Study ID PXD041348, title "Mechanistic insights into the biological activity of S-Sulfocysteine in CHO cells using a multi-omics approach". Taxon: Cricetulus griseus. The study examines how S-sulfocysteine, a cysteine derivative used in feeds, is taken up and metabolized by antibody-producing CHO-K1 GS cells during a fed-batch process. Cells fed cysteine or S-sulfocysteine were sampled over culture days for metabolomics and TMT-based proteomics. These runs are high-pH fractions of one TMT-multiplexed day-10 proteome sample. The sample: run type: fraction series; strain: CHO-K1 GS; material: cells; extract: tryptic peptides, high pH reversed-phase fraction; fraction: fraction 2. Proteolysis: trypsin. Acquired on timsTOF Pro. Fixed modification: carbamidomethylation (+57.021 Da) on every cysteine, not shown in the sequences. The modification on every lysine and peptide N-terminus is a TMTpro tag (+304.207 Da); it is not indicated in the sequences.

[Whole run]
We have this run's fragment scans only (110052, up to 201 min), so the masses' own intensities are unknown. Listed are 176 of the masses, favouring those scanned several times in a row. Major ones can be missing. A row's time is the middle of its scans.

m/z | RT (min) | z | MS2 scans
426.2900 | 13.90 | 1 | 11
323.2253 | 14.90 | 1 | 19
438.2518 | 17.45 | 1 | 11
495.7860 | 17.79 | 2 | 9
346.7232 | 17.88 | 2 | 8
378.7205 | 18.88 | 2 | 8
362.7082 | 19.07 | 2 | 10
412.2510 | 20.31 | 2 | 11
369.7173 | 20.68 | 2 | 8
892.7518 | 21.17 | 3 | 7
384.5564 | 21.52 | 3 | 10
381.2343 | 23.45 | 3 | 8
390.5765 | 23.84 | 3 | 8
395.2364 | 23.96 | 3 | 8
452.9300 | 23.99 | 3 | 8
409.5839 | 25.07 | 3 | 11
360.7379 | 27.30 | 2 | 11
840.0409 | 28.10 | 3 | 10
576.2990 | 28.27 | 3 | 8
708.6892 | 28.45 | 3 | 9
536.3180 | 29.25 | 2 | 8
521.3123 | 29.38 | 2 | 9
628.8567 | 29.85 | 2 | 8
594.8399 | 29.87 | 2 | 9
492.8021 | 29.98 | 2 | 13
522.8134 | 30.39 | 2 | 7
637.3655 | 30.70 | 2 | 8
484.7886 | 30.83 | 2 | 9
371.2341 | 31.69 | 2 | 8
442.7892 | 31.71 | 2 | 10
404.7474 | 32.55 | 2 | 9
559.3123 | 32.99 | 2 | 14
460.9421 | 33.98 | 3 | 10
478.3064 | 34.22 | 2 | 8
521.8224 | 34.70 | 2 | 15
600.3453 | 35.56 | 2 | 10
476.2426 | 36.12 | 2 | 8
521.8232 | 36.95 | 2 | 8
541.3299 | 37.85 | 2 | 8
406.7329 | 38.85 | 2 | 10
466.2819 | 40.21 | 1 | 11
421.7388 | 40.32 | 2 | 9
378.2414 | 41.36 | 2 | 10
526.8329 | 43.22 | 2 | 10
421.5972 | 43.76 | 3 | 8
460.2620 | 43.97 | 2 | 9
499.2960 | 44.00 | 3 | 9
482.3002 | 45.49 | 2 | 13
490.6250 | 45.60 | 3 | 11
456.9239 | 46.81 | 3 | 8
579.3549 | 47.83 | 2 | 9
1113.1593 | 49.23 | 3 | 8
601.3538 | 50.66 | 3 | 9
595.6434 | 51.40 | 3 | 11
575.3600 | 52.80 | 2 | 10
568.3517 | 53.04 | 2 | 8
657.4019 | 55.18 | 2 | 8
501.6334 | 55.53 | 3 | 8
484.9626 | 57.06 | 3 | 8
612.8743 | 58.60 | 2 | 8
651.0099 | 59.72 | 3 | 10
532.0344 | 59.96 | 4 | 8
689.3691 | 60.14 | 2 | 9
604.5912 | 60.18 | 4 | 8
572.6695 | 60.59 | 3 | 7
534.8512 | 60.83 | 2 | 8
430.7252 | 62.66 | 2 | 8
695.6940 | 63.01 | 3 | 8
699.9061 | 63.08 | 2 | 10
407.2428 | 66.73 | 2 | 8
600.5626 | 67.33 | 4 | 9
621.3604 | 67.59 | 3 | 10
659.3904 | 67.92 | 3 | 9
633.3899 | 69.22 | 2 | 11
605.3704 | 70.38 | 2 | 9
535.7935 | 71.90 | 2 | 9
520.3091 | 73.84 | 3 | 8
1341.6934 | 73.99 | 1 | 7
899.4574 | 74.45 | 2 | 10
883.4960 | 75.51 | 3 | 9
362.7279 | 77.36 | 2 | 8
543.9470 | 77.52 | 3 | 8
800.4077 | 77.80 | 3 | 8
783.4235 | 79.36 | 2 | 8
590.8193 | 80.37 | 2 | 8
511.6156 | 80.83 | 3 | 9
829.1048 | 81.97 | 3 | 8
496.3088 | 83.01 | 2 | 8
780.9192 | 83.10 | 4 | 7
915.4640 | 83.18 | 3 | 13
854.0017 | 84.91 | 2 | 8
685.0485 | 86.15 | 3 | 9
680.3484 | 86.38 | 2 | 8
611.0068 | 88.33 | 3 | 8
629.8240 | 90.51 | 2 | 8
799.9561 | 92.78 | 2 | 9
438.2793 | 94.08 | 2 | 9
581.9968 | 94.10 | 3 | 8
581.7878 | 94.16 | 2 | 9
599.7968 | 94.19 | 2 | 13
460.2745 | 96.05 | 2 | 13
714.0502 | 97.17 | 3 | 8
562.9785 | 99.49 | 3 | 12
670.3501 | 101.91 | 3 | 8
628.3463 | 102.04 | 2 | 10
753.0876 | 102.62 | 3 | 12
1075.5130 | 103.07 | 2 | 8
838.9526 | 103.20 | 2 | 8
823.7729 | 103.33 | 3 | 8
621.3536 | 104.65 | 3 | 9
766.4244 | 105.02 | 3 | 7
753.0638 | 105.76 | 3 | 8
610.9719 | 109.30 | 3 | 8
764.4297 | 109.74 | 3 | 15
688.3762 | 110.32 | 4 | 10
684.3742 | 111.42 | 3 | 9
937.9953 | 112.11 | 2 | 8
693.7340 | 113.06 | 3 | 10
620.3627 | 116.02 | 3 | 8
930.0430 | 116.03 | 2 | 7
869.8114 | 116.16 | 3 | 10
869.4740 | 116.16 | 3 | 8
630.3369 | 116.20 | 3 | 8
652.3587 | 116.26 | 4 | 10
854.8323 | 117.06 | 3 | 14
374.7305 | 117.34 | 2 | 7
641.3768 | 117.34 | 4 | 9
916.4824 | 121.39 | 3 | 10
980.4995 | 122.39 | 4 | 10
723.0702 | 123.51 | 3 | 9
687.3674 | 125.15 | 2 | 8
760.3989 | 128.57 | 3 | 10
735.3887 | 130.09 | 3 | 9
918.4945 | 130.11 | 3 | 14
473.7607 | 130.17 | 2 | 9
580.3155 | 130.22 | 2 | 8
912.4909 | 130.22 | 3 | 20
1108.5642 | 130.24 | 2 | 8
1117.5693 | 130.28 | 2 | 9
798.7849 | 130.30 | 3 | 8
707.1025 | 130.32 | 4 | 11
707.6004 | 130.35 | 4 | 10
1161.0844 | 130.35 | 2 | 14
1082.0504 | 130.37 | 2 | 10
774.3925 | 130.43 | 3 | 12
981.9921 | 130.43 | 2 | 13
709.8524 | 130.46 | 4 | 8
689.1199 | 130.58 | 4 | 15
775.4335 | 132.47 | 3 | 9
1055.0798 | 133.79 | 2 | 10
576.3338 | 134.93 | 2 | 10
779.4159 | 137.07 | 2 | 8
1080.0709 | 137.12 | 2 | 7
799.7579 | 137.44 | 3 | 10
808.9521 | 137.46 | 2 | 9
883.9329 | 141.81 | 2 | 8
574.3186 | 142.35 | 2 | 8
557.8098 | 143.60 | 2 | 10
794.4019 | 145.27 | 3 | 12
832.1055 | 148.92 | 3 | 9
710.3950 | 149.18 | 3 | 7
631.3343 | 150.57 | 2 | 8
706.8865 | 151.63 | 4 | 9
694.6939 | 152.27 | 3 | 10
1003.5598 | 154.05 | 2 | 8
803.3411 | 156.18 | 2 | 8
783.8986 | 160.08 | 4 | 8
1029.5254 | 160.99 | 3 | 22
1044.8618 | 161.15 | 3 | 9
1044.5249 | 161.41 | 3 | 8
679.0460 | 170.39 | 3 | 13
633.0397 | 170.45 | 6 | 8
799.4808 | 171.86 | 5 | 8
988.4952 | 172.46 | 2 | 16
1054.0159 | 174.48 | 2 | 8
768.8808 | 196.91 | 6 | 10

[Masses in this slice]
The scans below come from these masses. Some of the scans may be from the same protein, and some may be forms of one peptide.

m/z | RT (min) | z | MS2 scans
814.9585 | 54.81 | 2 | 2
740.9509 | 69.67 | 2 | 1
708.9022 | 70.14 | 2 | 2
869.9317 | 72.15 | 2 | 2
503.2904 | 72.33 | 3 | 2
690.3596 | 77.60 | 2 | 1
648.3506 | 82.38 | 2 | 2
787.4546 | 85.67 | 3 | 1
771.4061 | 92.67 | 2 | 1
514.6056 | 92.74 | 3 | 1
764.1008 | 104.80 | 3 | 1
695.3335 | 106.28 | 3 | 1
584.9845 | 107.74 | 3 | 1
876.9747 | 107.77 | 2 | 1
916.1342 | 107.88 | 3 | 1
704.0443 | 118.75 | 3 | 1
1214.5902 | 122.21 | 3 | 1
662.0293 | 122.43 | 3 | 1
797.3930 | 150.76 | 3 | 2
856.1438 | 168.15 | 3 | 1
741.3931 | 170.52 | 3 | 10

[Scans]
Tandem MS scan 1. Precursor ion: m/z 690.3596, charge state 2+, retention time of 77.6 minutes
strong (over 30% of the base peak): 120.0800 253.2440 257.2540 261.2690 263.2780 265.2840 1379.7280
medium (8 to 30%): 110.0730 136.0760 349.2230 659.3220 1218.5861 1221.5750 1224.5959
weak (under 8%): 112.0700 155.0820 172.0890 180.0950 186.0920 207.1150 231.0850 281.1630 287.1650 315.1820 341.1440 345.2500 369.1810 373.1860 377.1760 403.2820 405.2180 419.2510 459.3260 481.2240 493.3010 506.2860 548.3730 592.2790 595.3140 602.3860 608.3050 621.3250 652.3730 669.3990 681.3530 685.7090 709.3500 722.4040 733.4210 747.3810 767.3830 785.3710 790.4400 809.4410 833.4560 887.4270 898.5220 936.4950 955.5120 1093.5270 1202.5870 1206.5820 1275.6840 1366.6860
Proposed peptides: not identified

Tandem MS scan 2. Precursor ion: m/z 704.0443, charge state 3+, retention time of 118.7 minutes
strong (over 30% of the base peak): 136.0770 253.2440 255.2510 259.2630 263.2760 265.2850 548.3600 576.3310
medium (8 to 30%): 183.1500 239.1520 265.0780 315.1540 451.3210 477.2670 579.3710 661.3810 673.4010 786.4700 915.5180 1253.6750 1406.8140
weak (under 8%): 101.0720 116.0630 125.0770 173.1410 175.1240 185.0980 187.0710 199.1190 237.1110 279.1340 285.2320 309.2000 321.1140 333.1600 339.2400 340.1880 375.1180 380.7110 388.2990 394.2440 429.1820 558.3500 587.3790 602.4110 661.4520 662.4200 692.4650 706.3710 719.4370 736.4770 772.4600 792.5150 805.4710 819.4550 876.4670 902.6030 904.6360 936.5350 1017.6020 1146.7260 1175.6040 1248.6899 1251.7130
Proposed peptides: {"DGVPLEMECINPK": "high"}
Source protein: Copine-2 (Cpne2, G3HIK6)
Assignments:
| m/z | ion |
|---|---|
| 451.3210 | y1 +K |
| 662.4200 | y3 +NP |
| 477.2670 | b2 +DG |
| 576.3310 | b3 +V |
| 786.4700 | b5 +PL |
| 915.5180 | b6 +E |
| 1175.6040 | b8 +ME |

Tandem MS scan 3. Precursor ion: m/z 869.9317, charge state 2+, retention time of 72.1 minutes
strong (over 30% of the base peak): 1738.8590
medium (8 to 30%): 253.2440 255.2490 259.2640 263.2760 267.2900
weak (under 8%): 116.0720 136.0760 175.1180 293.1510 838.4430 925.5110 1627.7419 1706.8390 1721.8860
Proposed peptides: {"TDYQLYASGSSSR": "low"}
Source protein: ATP-binding cassette sub-family B member 10, mitochondrial (H671_3g8794, A0A061IEI8), if the peptide is right
Assignments:
| m/z | ion |
|---|---|
| 175.1180 | y1 +R |
| 925.5110 | b5 |
| 1738.8590 | precursor |
| 136.0760 | immonium Y |

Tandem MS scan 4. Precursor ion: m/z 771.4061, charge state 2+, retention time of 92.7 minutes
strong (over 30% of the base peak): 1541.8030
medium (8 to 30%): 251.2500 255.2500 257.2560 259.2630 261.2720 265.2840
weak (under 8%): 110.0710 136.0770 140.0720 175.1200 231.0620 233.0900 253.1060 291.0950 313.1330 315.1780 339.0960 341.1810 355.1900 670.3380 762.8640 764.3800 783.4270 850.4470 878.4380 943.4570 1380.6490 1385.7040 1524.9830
Proposed peptides: {"GCIENVIYNR": "high"}
Source protein: Contactin associated protein-like 1 (A0A8C2N713)
Assignments:
| m/z | ion |
|---|---|
| 175.1200 | y1 +R |
| 764.3800 | b4 |
| 878.4380 | b5 +N |
| 850.4470 | a5 |
| 1541.8030 | precursor |
| 136.0770 | immonium Y |

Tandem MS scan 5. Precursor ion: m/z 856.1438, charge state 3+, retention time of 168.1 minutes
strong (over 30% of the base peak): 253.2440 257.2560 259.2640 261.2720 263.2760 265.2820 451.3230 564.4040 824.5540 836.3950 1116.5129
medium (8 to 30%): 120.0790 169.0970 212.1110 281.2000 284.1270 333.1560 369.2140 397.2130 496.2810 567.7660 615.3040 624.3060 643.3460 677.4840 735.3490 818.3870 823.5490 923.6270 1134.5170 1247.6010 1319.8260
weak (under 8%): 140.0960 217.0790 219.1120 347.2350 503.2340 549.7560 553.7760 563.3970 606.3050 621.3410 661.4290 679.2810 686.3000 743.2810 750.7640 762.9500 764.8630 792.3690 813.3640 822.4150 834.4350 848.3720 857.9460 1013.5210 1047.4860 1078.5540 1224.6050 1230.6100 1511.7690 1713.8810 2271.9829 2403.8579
Proposed peptides: {"EGDETPNSIPADIVFIIK": "very high"}
Source protein: DnaJ heat shock protein family (Hsp40) member B4 (Dnajb4, A0A098KXB5)
Assignments:
| m/z | ion |
|---|---|
| 451.3230 | y1 +K |
| 564.4040 | y2 +I |
| 677.4840 | y3 +I |
| 824.5540 | y4 +F |
| 923.6270 | y5 +V |
| 1319.8260 | y9 |
| 606.3050 | b3 +EGD |
| 735.3490 | b4 +E |
| 836.3950 | b5 +T |
| 1047.4860 | b7 +PN |
| 1134.5170 | b8 +S |
| 1247.6010 | b9 +I |
| 818.3870 | b5-H2O |
| 1116.5129 | b8-H2O |
| 369.2140 | internal-SIPA |
| 643.3460 | internal-PADIVF |
| 120.0790 | immonium F |

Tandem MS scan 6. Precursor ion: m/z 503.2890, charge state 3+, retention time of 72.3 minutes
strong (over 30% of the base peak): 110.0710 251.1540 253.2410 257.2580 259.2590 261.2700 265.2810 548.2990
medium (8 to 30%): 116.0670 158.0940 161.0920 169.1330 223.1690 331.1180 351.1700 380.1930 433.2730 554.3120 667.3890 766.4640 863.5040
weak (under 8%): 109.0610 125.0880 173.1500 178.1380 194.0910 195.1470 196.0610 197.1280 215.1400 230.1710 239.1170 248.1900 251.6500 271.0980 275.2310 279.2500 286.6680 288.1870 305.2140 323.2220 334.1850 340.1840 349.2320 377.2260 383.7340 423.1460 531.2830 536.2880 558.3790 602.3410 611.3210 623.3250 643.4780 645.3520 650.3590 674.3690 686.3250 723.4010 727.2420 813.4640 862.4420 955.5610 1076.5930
Proposed peptides: {"QDPPVIHELR": "very high"}
Source protein: DnaJ heat shock protein family (Hsp40) member B4 (Dnajb4, A0A098KXB5)
Assignments:
| m/z | ion |
|---|---|
| 554.3120 | y4 |
| 667.3890 | y5 +I |
| 766.4640 | y6 +V |
| 383.7340 | y6^2 |
| 863.5040 | y7 +P |
| 433.2730 | b1 +Q |
| 548.2990 | b2 +D |
| 645.3520 | b3 +P |
| 158.0940 | y1-NH3 |
| 536.2880 | y4-H2O |
| 650.3590 | y5-NH3 |
| 531.2830 | b2-NH3 |
| 380.1930 | internal-IHE |
| 110.0710 | immonium H |
| 305.2140 | whole tag |

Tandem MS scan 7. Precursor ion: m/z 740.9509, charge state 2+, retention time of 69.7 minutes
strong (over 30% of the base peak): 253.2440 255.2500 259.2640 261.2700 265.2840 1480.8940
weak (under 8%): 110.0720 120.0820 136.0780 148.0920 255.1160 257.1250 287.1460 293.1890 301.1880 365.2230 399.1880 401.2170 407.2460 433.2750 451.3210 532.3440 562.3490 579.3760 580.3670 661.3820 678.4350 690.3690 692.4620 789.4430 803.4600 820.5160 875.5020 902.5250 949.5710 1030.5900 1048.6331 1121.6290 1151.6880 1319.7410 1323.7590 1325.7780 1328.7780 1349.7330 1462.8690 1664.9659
Proposed peptides: {"QVEQIQK": "high"}
Source protein: Transmembrane emp24 domain-containing protein 9 (Tmed9, A0A3L7HUU1)
Assignments:
| m/z | ion |
|---|---|
| 451.3210 | y1 +K |
| 579.3760 | y2 +Q |
| 692.4620 | y3 +I |
| 820.5160 | y4 +Q |
| 949.5710 | y5 +E |
| 1048.6331 | y6 +V |
| 433.2750 | b1 +Q |
| 532.3440 | b2 +V |
| 661.3820 | b3 +E |
| 789.4430 | b4 +Q |
| 902.5250 | b5 +I |
| 1030.5900 | b6 +Q |
| 562.3490 | y2-NH3 |
| 1480.8940 | precursor |

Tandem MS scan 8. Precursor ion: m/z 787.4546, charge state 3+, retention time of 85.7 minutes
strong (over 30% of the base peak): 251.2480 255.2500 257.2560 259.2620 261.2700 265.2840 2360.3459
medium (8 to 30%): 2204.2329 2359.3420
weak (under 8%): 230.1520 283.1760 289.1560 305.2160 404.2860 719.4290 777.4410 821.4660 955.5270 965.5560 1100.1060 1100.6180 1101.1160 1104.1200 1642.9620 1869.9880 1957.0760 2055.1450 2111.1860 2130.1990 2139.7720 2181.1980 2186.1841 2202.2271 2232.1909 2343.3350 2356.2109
Proposed peptides: {"VSLDSEQGVKEEK": "high"}
Source protein: DNA polymerase delta subunit 3 (H671_3g8896, A0A061IHA4)
Assignments:
| m/z | ion |
|---|---|
| 821.4660 | y9^2 |
| 1957.0760 | y12 +SLD |
| 404.2860 | b1 +V |
| 719.4290 | b4 +SLD |
| 955.5270 | b12^2 |
| 2360.3459 | precursor |
| 305.2160 | whole tag |

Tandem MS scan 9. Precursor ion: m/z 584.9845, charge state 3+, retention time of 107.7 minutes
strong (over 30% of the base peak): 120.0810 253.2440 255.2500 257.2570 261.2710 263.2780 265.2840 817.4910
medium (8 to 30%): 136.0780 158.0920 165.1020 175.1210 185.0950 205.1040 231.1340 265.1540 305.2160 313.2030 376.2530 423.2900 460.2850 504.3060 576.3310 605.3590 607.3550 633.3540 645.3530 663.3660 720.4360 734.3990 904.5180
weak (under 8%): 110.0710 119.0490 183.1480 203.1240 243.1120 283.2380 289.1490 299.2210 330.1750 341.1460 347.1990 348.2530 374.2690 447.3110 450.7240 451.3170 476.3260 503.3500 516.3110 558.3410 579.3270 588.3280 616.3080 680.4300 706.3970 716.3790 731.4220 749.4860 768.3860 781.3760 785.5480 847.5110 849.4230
Proposed peptides: {"AQETDSPLFLATR": "very high"}
Source protein: Exportin-4 (Xpo4, G3H8I5)
Assignments:
| m/z | ion |
|---|---|
| 175.1210 | y1 +R |
| 347.1990 | y3 +AT |
| 460.2850 | y4 +L |
| 607.3550 | y5 +F |
| 720.4360 | y6 +L |
| 817.4910 | y7 +P |
| 904.5180 | y8 +S |
| 376.2530 | b1 +A |
| 504.3060 | b2 +Q |
| 633.3540 | b3 +E |
| 734.3990 | b4 +T |
| 849.4230 | b5 +D |
| 158.0920 | y1-NH3 |
| 330.1750 | y3-NH3 |
| 165.1020 | y3-H2O^2 |
| 616.3080 | y11-H2O^2 |
| 716.3790 | b4-H2O |
| 348.2530 | a1 |
| 605.3590 | a3 |
| 120.0810 | immonium F |
| 305.2160 | whole tag |

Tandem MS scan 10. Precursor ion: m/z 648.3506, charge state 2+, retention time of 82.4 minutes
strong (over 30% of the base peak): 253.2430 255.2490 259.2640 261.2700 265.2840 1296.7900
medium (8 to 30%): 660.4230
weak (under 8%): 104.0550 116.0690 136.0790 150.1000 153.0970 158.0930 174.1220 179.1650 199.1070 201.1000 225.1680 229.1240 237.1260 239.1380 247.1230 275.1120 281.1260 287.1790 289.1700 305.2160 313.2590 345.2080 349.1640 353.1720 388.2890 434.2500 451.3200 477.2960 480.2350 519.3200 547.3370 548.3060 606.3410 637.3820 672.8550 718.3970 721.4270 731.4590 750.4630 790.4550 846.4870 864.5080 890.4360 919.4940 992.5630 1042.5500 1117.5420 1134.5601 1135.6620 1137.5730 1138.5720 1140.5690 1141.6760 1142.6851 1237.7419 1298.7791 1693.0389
Proposed peptides: {"TAELAEAMR": "low"}
Source protein: Contactin associated protein-like 1 (A0A8C2N713), if the peptide is right
Assignments:
| m/z | ion |
|---|---|
| 890.4360 | y8 |
| 477.2960 | b2 +TA |
| 606.3410 | b3 +E |
| 790.4550 | b5 +LA |
| 919.4940 | b6 +E |
| 158.0930 | y1-NH3 |
| 104.0550 | immonium M |

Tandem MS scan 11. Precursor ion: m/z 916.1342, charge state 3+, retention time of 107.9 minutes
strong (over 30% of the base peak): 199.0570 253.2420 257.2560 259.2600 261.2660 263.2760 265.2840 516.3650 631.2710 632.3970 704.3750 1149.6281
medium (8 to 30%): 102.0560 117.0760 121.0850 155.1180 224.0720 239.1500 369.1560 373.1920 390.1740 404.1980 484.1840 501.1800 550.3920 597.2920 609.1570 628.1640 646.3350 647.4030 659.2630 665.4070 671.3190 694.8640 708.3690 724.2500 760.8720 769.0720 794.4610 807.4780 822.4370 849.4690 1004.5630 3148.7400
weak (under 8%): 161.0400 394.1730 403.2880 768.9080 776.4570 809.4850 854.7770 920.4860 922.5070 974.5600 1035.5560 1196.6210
Proposed peptides: {"VINQENFQQMCQQEDVK": "moderate"}
Source protein: Exportin-4 (Xpo4, G3H8I5), if the peptide is right
Assignments:
| m/z | ion |
|---|---|
| 550.3920 | y2 +VK |
| 665.4070 | y3 +D |
| 794.4610 | y4 +E |
| 922.5070 | y5 +Q |
| 671.3190 | y8^2 +MCQ |
| 1149.6281 | b7 |
| 647.4030 | y3-H2O |
| 776.4570 | y4-H2O |
| 597.2920 | y7-NH3^2 |
| 102.0560 | immonium E |

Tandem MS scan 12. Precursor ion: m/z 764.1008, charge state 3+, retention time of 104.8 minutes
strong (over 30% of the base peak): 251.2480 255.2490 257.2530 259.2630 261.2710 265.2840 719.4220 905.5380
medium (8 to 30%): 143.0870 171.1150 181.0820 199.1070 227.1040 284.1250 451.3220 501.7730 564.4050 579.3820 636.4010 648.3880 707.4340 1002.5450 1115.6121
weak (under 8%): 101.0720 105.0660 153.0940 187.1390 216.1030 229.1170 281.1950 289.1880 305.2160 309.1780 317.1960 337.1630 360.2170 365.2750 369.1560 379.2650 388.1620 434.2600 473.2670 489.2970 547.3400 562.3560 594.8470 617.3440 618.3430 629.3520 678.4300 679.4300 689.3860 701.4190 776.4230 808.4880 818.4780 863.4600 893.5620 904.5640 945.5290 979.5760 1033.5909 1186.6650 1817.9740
Proposed peptides: {"ELTAPEGLAAGAPTAGQK": "very high"}
Source protein: Ribonucleases P/MRP protein subunit POP1 isoform X2 (Pop1, A0A9J7KD65)
Assignments:
| m/z | ion |
|---|---|
| 451.3220 | y1 +K |
| 579.3820 | y2 +Q |
| 636.4010 | y3 +G |
| 707.4340 | y4 +A |
| 808.4880 | y5 +T |
| 905.5380 | y6 +P |
| 1033.5909 | y8 +GA |
| 434.2600 | b1 +E |
| 547.3400 | b2 +L |
| 648.3880 | b3 +T |
| 719.4220 | b4 +A |
| 945.5290 | b6 +PE |
| 1002.5450 | b7 +G |
| 1115.6121 | b8 +L |
| 1186.6650 | b9 +A |
| 562.3560 | y2-NH3 |
| 863.4600 | y16-H2O^2 |
| 701.4190 | b4-H2O |
| 284.1250 | internal-PEG |
| 101.0720 | immonium Q |
| 305.2160 | whole tag |

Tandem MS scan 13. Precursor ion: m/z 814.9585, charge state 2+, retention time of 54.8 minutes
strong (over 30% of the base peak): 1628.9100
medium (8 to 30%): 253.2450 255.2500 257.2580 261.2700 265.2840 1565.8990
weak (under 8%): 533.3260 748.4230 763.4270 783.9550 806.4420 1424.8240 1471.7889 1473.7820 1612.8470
Proposed peptides: {"EVTNASSAGGK": "low"}
Source protein: DNA polymerase delta subunit 3 (H671_3g8896, A0A061IHA4), if the peptide is right
Assignments:
| m/z | ion |
|---|---|
| 533.3260 | b2 +EV |
| 748.4230 | b4 +TN |
| 806.4420 | precursor-NH3^2 |
| 1628.9100 | precursor |

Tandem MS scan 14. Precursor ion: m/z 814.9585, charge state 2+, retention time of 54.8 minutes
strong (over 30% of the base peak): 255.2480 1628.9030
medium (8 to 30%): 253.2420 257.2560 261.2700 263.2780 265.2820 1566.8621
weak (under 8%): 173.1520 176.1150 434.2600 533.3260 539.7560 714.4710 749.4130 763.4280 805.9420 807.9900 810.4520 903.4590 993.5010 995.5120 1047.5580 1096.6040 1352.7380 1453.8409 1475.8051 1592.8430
Proposed peptides: {"EVTNASSAGGK": "high"}
Source protein: DNA polymerase delta subunit 3 (H671_3g8896, A0A061IHA4)
Assignments:
| m/z | ion |
|---|---|
| 810.4520 | y6 |
| 1096.6040 | y9 +TNA |
| 434.2600 | b1 +E |
| 533.3260 | b2 +V |
| 993.5010 | b7 |
| 805.9420 | precursor-H2O^2 |
| 1628.9030 | precursor |

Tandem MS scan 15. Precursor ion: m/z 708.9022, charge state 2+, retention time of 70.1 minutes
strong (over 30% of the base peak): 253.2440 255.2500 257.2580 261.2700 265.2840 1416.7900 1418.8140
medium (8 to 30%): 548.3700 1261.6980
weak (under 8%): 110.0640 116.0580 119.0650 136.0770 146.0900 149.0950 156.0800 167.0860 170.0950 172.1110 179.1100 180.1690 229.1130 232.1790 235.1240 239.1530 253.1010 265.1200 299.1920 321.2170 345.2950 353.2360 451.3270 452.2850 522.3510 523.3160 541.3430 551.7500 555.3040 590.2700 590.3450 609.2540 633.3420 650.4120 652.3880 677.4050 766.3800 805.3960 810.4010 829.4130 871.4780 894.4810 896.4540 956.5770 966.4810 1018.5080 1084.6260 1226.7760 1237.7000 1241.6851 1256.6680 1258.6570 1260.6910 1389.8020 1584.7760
Proposed peptides: {"FAEDQAK": "high"}
Source protein: Ribonucleases P/MRP protein subunit POP1 isoform X2 (Pop1, A0A9J7KD65)
Assignments:
| m/z | ion |
|---|---|
| 451.3270 | y1 +K |
| 522.3510 | y2 +A |
| 650.4120 | y3 +Q |
| 894.4810 | y5 +ED |
| 452.2850 | b1 +F |
| 523.3160 | b2 +A |
| 966.4810 | b6 |
| 1416.7900 | precursor |

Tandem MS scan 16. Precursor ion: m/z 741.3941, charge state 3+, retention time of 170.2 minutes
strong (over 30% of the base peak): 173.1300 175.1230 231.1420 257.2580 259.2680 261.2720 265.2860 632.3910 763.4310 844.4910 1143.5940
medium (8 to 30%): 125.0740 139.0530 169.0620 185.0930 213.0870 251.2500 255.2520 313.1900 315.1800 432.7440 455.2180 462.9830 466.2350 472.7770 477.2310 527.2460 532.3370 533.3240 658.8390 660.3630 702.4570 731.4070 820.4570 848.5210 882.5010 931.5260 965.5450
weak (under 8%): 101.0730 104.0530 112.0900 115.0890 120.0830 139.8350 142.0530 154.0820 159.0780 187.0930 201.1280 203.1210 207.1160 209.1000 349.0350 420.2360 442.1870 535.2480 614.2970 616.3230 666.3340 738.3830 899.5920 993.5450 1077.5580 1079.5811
Proposed peptides: unassigned

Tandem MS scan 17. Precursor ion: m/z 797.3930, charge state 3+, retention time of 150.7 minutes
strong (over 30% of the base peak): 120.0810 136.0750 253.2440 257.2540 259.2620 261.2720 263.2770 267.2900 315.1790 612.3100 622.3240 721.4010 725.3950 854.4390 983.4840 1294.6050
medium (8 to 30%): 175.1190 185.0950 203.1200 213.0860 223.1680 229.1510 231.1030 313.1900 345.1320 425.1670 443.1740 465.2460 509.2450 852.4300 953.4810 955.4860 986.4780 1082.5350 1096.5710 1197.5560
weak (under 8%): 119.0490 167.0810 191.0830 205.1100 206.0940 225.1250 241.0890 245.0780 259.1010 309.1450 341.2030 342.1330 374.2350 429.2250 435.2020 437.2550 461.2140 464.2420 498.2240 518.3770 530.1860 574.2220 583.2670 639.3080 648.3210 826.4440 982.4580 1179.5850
Proposed peptides: {"CFIEEIPDETMVIGNYR": "very high"}
Source protein: Transmembrane emp24 domain-containing protein 9 (Tmed9, A0A3L7HUU1)
Assignments:
| m/z | ion |
|---|---|
| 175.1190 | y1 +R |
| 509.2450 | y4 +GNY |
| 622.3240 | y5 +I |
| 721.4010 | y6 +V |
| 852.4300 | y7 +M |
| 953.4810 | y8 +T |
| 1082.5350 | y9 +E |
| 1197.5560 | y10 +D |
| 1294.6050 | y11 +P |
| 465.2460 | b1 +C |
| 612.3100 | b2 +F |
| 725.3950 | b3 +I |
| 854.4390 | b4 +E |
| 983.4840 | b5 +E |
| 1096.5710 | b6 +I |
| 435.2020 | y3-NH3 |
| 437.2550 | a1 |
| 826.4440 | a4 |
| 955.4860 | a5 |
| 213.0860 | internal-PD |
| 245.0780 | internal-DE |
| 443.1740 | internal-PDET |
| 120.0810 | immonium F |
| 136.0750 | immonium Y |

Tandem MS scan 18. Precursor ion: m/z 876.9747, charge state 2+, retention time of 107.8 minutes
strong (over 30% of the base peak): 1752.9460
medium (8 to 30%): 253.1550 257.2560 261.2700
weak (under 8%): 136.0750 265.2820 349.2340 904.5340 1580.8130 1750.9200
Proposed peptides: {"AQETDSPLFLATR": "low"}
Source protein: Exportin-4 (Xpo4, G3H8I5), if the peptide is right
Assignments:
| m/z | ion |
|---|---|
| 904.5340 | y8 |
| 1752.9460 | precursor |

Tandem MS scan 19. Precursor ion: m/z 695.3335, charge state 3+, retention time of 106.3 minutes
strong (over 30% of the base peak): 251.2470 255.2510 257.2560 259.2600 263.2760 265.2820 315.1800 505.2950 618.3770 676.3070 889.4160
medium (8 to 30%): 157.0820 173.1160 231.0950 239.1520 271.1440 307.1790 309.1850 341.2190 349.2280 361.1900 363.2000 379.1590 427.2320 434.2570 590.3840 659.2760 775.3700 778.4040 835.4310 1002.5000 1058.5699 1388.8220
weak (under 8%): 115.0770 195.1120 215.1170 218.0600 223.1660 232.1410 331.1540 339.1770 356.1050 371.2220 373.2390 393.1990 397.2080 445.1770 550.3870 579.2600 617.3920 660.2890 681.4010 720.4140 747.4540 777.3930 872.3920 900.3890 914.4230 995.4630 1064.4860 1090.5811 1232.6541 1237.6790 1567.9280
Proposed peptides: {"EALCGCSINVPTMDGR": "very high"}
Source protein: DnaJ heat shock protein family (Hsp40) member B4 (Dnajb4, A0A098KXB5)
Assignments:
| m/z | ion |
|---|---|
| 232.1410 | y2 +GR |
| 579.2600 | y5 +TMD |
| 676.3070 | y6 +P |
| 775.3700 | y7 +V |
| 889.4160 | y8 +N |
| 1002.5000 | y9 +I |
| 434.2570 | b1 +E |
| 505.2950 | b2 +A |
| 618.3770 | b3 +L |
| 778.4040 | b4 +C |
| 835.4310 | b5 +G |
| 995.4630 | b6 +C |
| 215.1170 | y2-NH3 |
| 231.0950 | y4-NH3^2 |
| 659.2760 | y6-NH3 |
| 872.3920 | y8-NH3 |
| 1064.4860 | b7-H2O |
| 590.3840 | a3 |
| 445.1770 | internal-PTMD |

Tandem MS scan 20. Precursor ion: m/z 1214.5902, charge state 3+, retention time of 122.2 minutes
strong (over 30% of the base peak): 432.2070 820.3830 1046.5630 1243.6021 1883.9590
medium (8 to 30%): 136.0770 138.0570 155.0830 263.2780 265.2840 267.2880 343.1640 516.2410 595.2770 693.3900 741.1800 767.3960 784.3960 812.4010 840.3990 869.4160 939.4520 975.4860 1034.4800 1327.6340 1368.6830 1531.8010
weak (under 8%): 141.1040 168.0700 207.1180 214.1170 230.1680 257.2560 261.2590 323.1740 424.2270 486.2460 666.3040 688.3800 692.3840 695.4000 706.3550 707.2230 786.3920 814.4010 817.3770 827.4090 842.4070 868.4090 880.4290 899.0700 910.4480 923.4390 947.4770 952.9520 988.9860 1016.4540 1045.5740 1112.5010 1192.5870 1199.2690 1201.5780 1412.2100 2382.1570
Proposed peptides: no reliable match

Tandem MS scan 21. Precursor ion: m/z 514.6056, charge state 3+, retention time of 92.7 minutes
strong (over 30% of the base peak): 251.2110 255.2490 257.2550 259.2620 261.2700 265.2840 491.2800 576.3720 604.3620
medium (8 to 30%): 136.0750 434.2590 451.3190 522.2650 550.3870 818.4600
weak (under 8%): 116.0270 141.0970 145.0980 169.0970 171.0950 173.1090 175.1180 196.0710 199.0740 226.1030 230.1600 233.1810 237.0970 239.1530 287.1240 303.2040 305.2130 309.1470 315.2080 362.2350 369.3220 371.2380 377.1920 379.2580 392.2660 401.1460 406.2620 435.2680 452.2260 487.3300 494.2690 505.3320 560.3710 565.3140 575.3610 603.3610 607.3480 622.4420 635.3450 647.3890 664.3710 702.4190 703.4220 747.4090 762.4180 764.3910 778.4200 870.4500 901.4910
Proposed peptides: {"GCIENVIYNR": "high"}
Source protein: Contactin associated protein-like 1 (A0A8C2N713)
Assignments:
| m/z | ion |
|---|---|
| 175.1180 | y1 +R |
| 452.2260 | y3 +YN |
| 565.3140 | y4 +I |
| 664.3710 | y5 +V |
| 778.4200 | y6 +N |
| 362.2350 | b1 +G |
| 522.2650 | b2 +C |
| 635.3450 | b3 +I |
| 764.3910 | b4 +E |
| 494.2690 | a2 |
| 607.3480 | a3 |
| 136.0750 | immonium Y |
| 305.2130 | whole tag |

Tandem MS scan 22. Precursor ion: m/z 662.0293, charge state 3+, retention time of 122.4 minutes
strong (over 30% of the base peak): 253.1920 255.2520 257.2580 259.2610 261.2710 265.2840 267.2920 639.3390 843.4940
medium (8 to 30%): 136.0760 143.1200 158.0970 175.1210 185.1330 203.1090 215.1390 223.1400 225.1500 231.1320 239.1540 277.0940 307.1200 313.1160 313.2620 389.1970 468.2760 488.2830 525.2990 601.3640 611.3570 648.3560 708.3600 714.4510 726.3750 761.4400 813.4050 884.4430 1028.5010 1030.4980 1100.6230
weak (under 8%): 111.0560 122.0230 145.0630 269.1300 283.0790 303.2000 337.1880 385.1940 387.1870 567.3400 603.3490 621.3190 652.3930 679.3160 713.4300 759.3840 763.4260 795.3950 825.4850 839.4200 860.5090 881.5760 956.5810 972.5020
Proposed peptides: {"YGNSSASGIEILAIER": "very high"}
Source protein: TBC1 domain family member 23 (Tbc1d23, A0A061I9M9)
Assignments:
| m/z | ion |
|---|---|
| 175.1210 | y1 +R |
| 488.2830 | y4 +AIE |
| 601.3640 | y5 +L |
| 714.4510 | y6 +I |
| 843.4940 | y7 +E |
| 956.5810 | y8 +I |
| 1100.6230 | y10 +SG |
| 468.2760 | b1 +Y |
| 525.2990 | b2 +G |
| 639.3390 | b3 +N |
| 726.3750 | b4 +S |
| 813.4050 | b5 +S |
| 884.4430 | b6 +A |
| 1028.5010 | b8 +SG |
| 825.4850 | y7-H2O |
| 708.3600 | b4-H2O |
| 795.3950 | b5-H2O |
| 611.3570 | a3 |
| 387.1870 | internal-SGIE |
| 136.0760 | immonium Y |
Probably co-isolated: VDEIVVLSGDNSK [z=3] - b3 648.3560, y3 652.3930, b4 761.4400, b5 860.5090

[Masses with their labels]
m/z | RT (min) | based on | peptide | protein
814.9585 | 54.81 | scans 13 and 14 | EVTNASSAGGK | DNA polymerase delta subunit 3 (A0A061IHA4)
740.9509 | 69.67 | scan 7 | QVEQIQK | Tmed9
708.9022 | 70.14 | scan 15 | FAEDQAK | Pop1
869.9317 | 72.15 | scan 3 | TDYQLYASGSSSR (uncertain) | ATP-binding cassette sub-family B member 10, mitochondrial (A0A061IEI8), if the peptide is right
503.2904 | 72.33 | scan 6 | QDPPVIHELR | Dnajb4
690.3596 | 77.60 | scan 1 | not assigned | -
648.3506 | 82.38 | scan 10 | TAELAEAMR (uncertain) | Contactin associated protein-like 1 (A0A8C2N713), if the peptide is right
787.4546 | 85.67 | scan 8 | VSLDSEQGVKEEK | DNA polymerase delta subunit 3 (A0A061IHA4)
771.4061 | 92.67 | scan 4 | GCIENVIYNR | Contactin associated protein-like 1 (A0A8C2N713)
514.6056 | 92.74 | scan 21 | GCIENVIYNR | Contactin associated protein-like 1 (A0A8C2N713)
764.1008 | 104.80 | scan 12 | ELTAPEGLAAGAPTAGQK | Pop1
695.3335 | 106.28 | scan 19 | EALCGCSINVPTMDGR | Dnajb4
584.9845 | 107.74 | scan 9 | AQETDSPLFLATR | Xpo4
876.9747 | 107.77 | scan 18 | AQETDSPLFLATR (uncertain) | Xpo4, if the peptide is right
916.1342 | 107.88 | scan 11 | VINQENFQQMCQQEDVK (uncertain) | Xpo4, if the peptide is right
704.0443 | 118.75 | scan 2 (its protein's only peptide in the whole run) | DGVPLEMECINPK | Cpne2 (rests on one peptide)
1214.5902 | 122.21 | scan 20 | not assigned | -
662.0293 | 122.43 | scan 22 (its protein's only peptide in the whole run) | YGNSSASGIEILAIER | Tbc1d23 (rests on one peptide)
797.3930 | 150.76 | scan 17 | CFIEEIPDETMVIGNYR | Tmed9
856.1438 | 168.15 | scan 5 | EGDETPNSIPADIVFIIK | Dnajb4
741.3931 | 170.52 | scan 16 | not assigned | -

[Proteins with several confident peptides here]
- Scans 5, 6 and 19: 3 peptides of DnaJ heat shock protein family (Hsp40) member B4 (Dnajb4, A0A098KXB5). These scans cover residues 156-165, 219-236 and 260-275 of its 337 residues.
- Scans 7 and 17: 2 peptides of Transmembrane emp24 domain-containing protein 9 (Tmed9, A0A3L7HUU1). These scans cover residues 49-65 and 174-180 of its 235 residues.
- Scans 8 and 14: 2 peptides of DNA polymerase delta subunit 3 (H671_3g8896, A0A061IHA4). These scans cover residues 215-225 and 247-259 of its 499 residues. Scan 13 may belong here too.
- Scans 12 and 15: 2 peptides of Ribonucleases P/MRP protein subunit POP1 isoform X2 (Pop1, A0A9J7KD65). These scans cover residues 712-718 and 948-965 of its 1048 residues.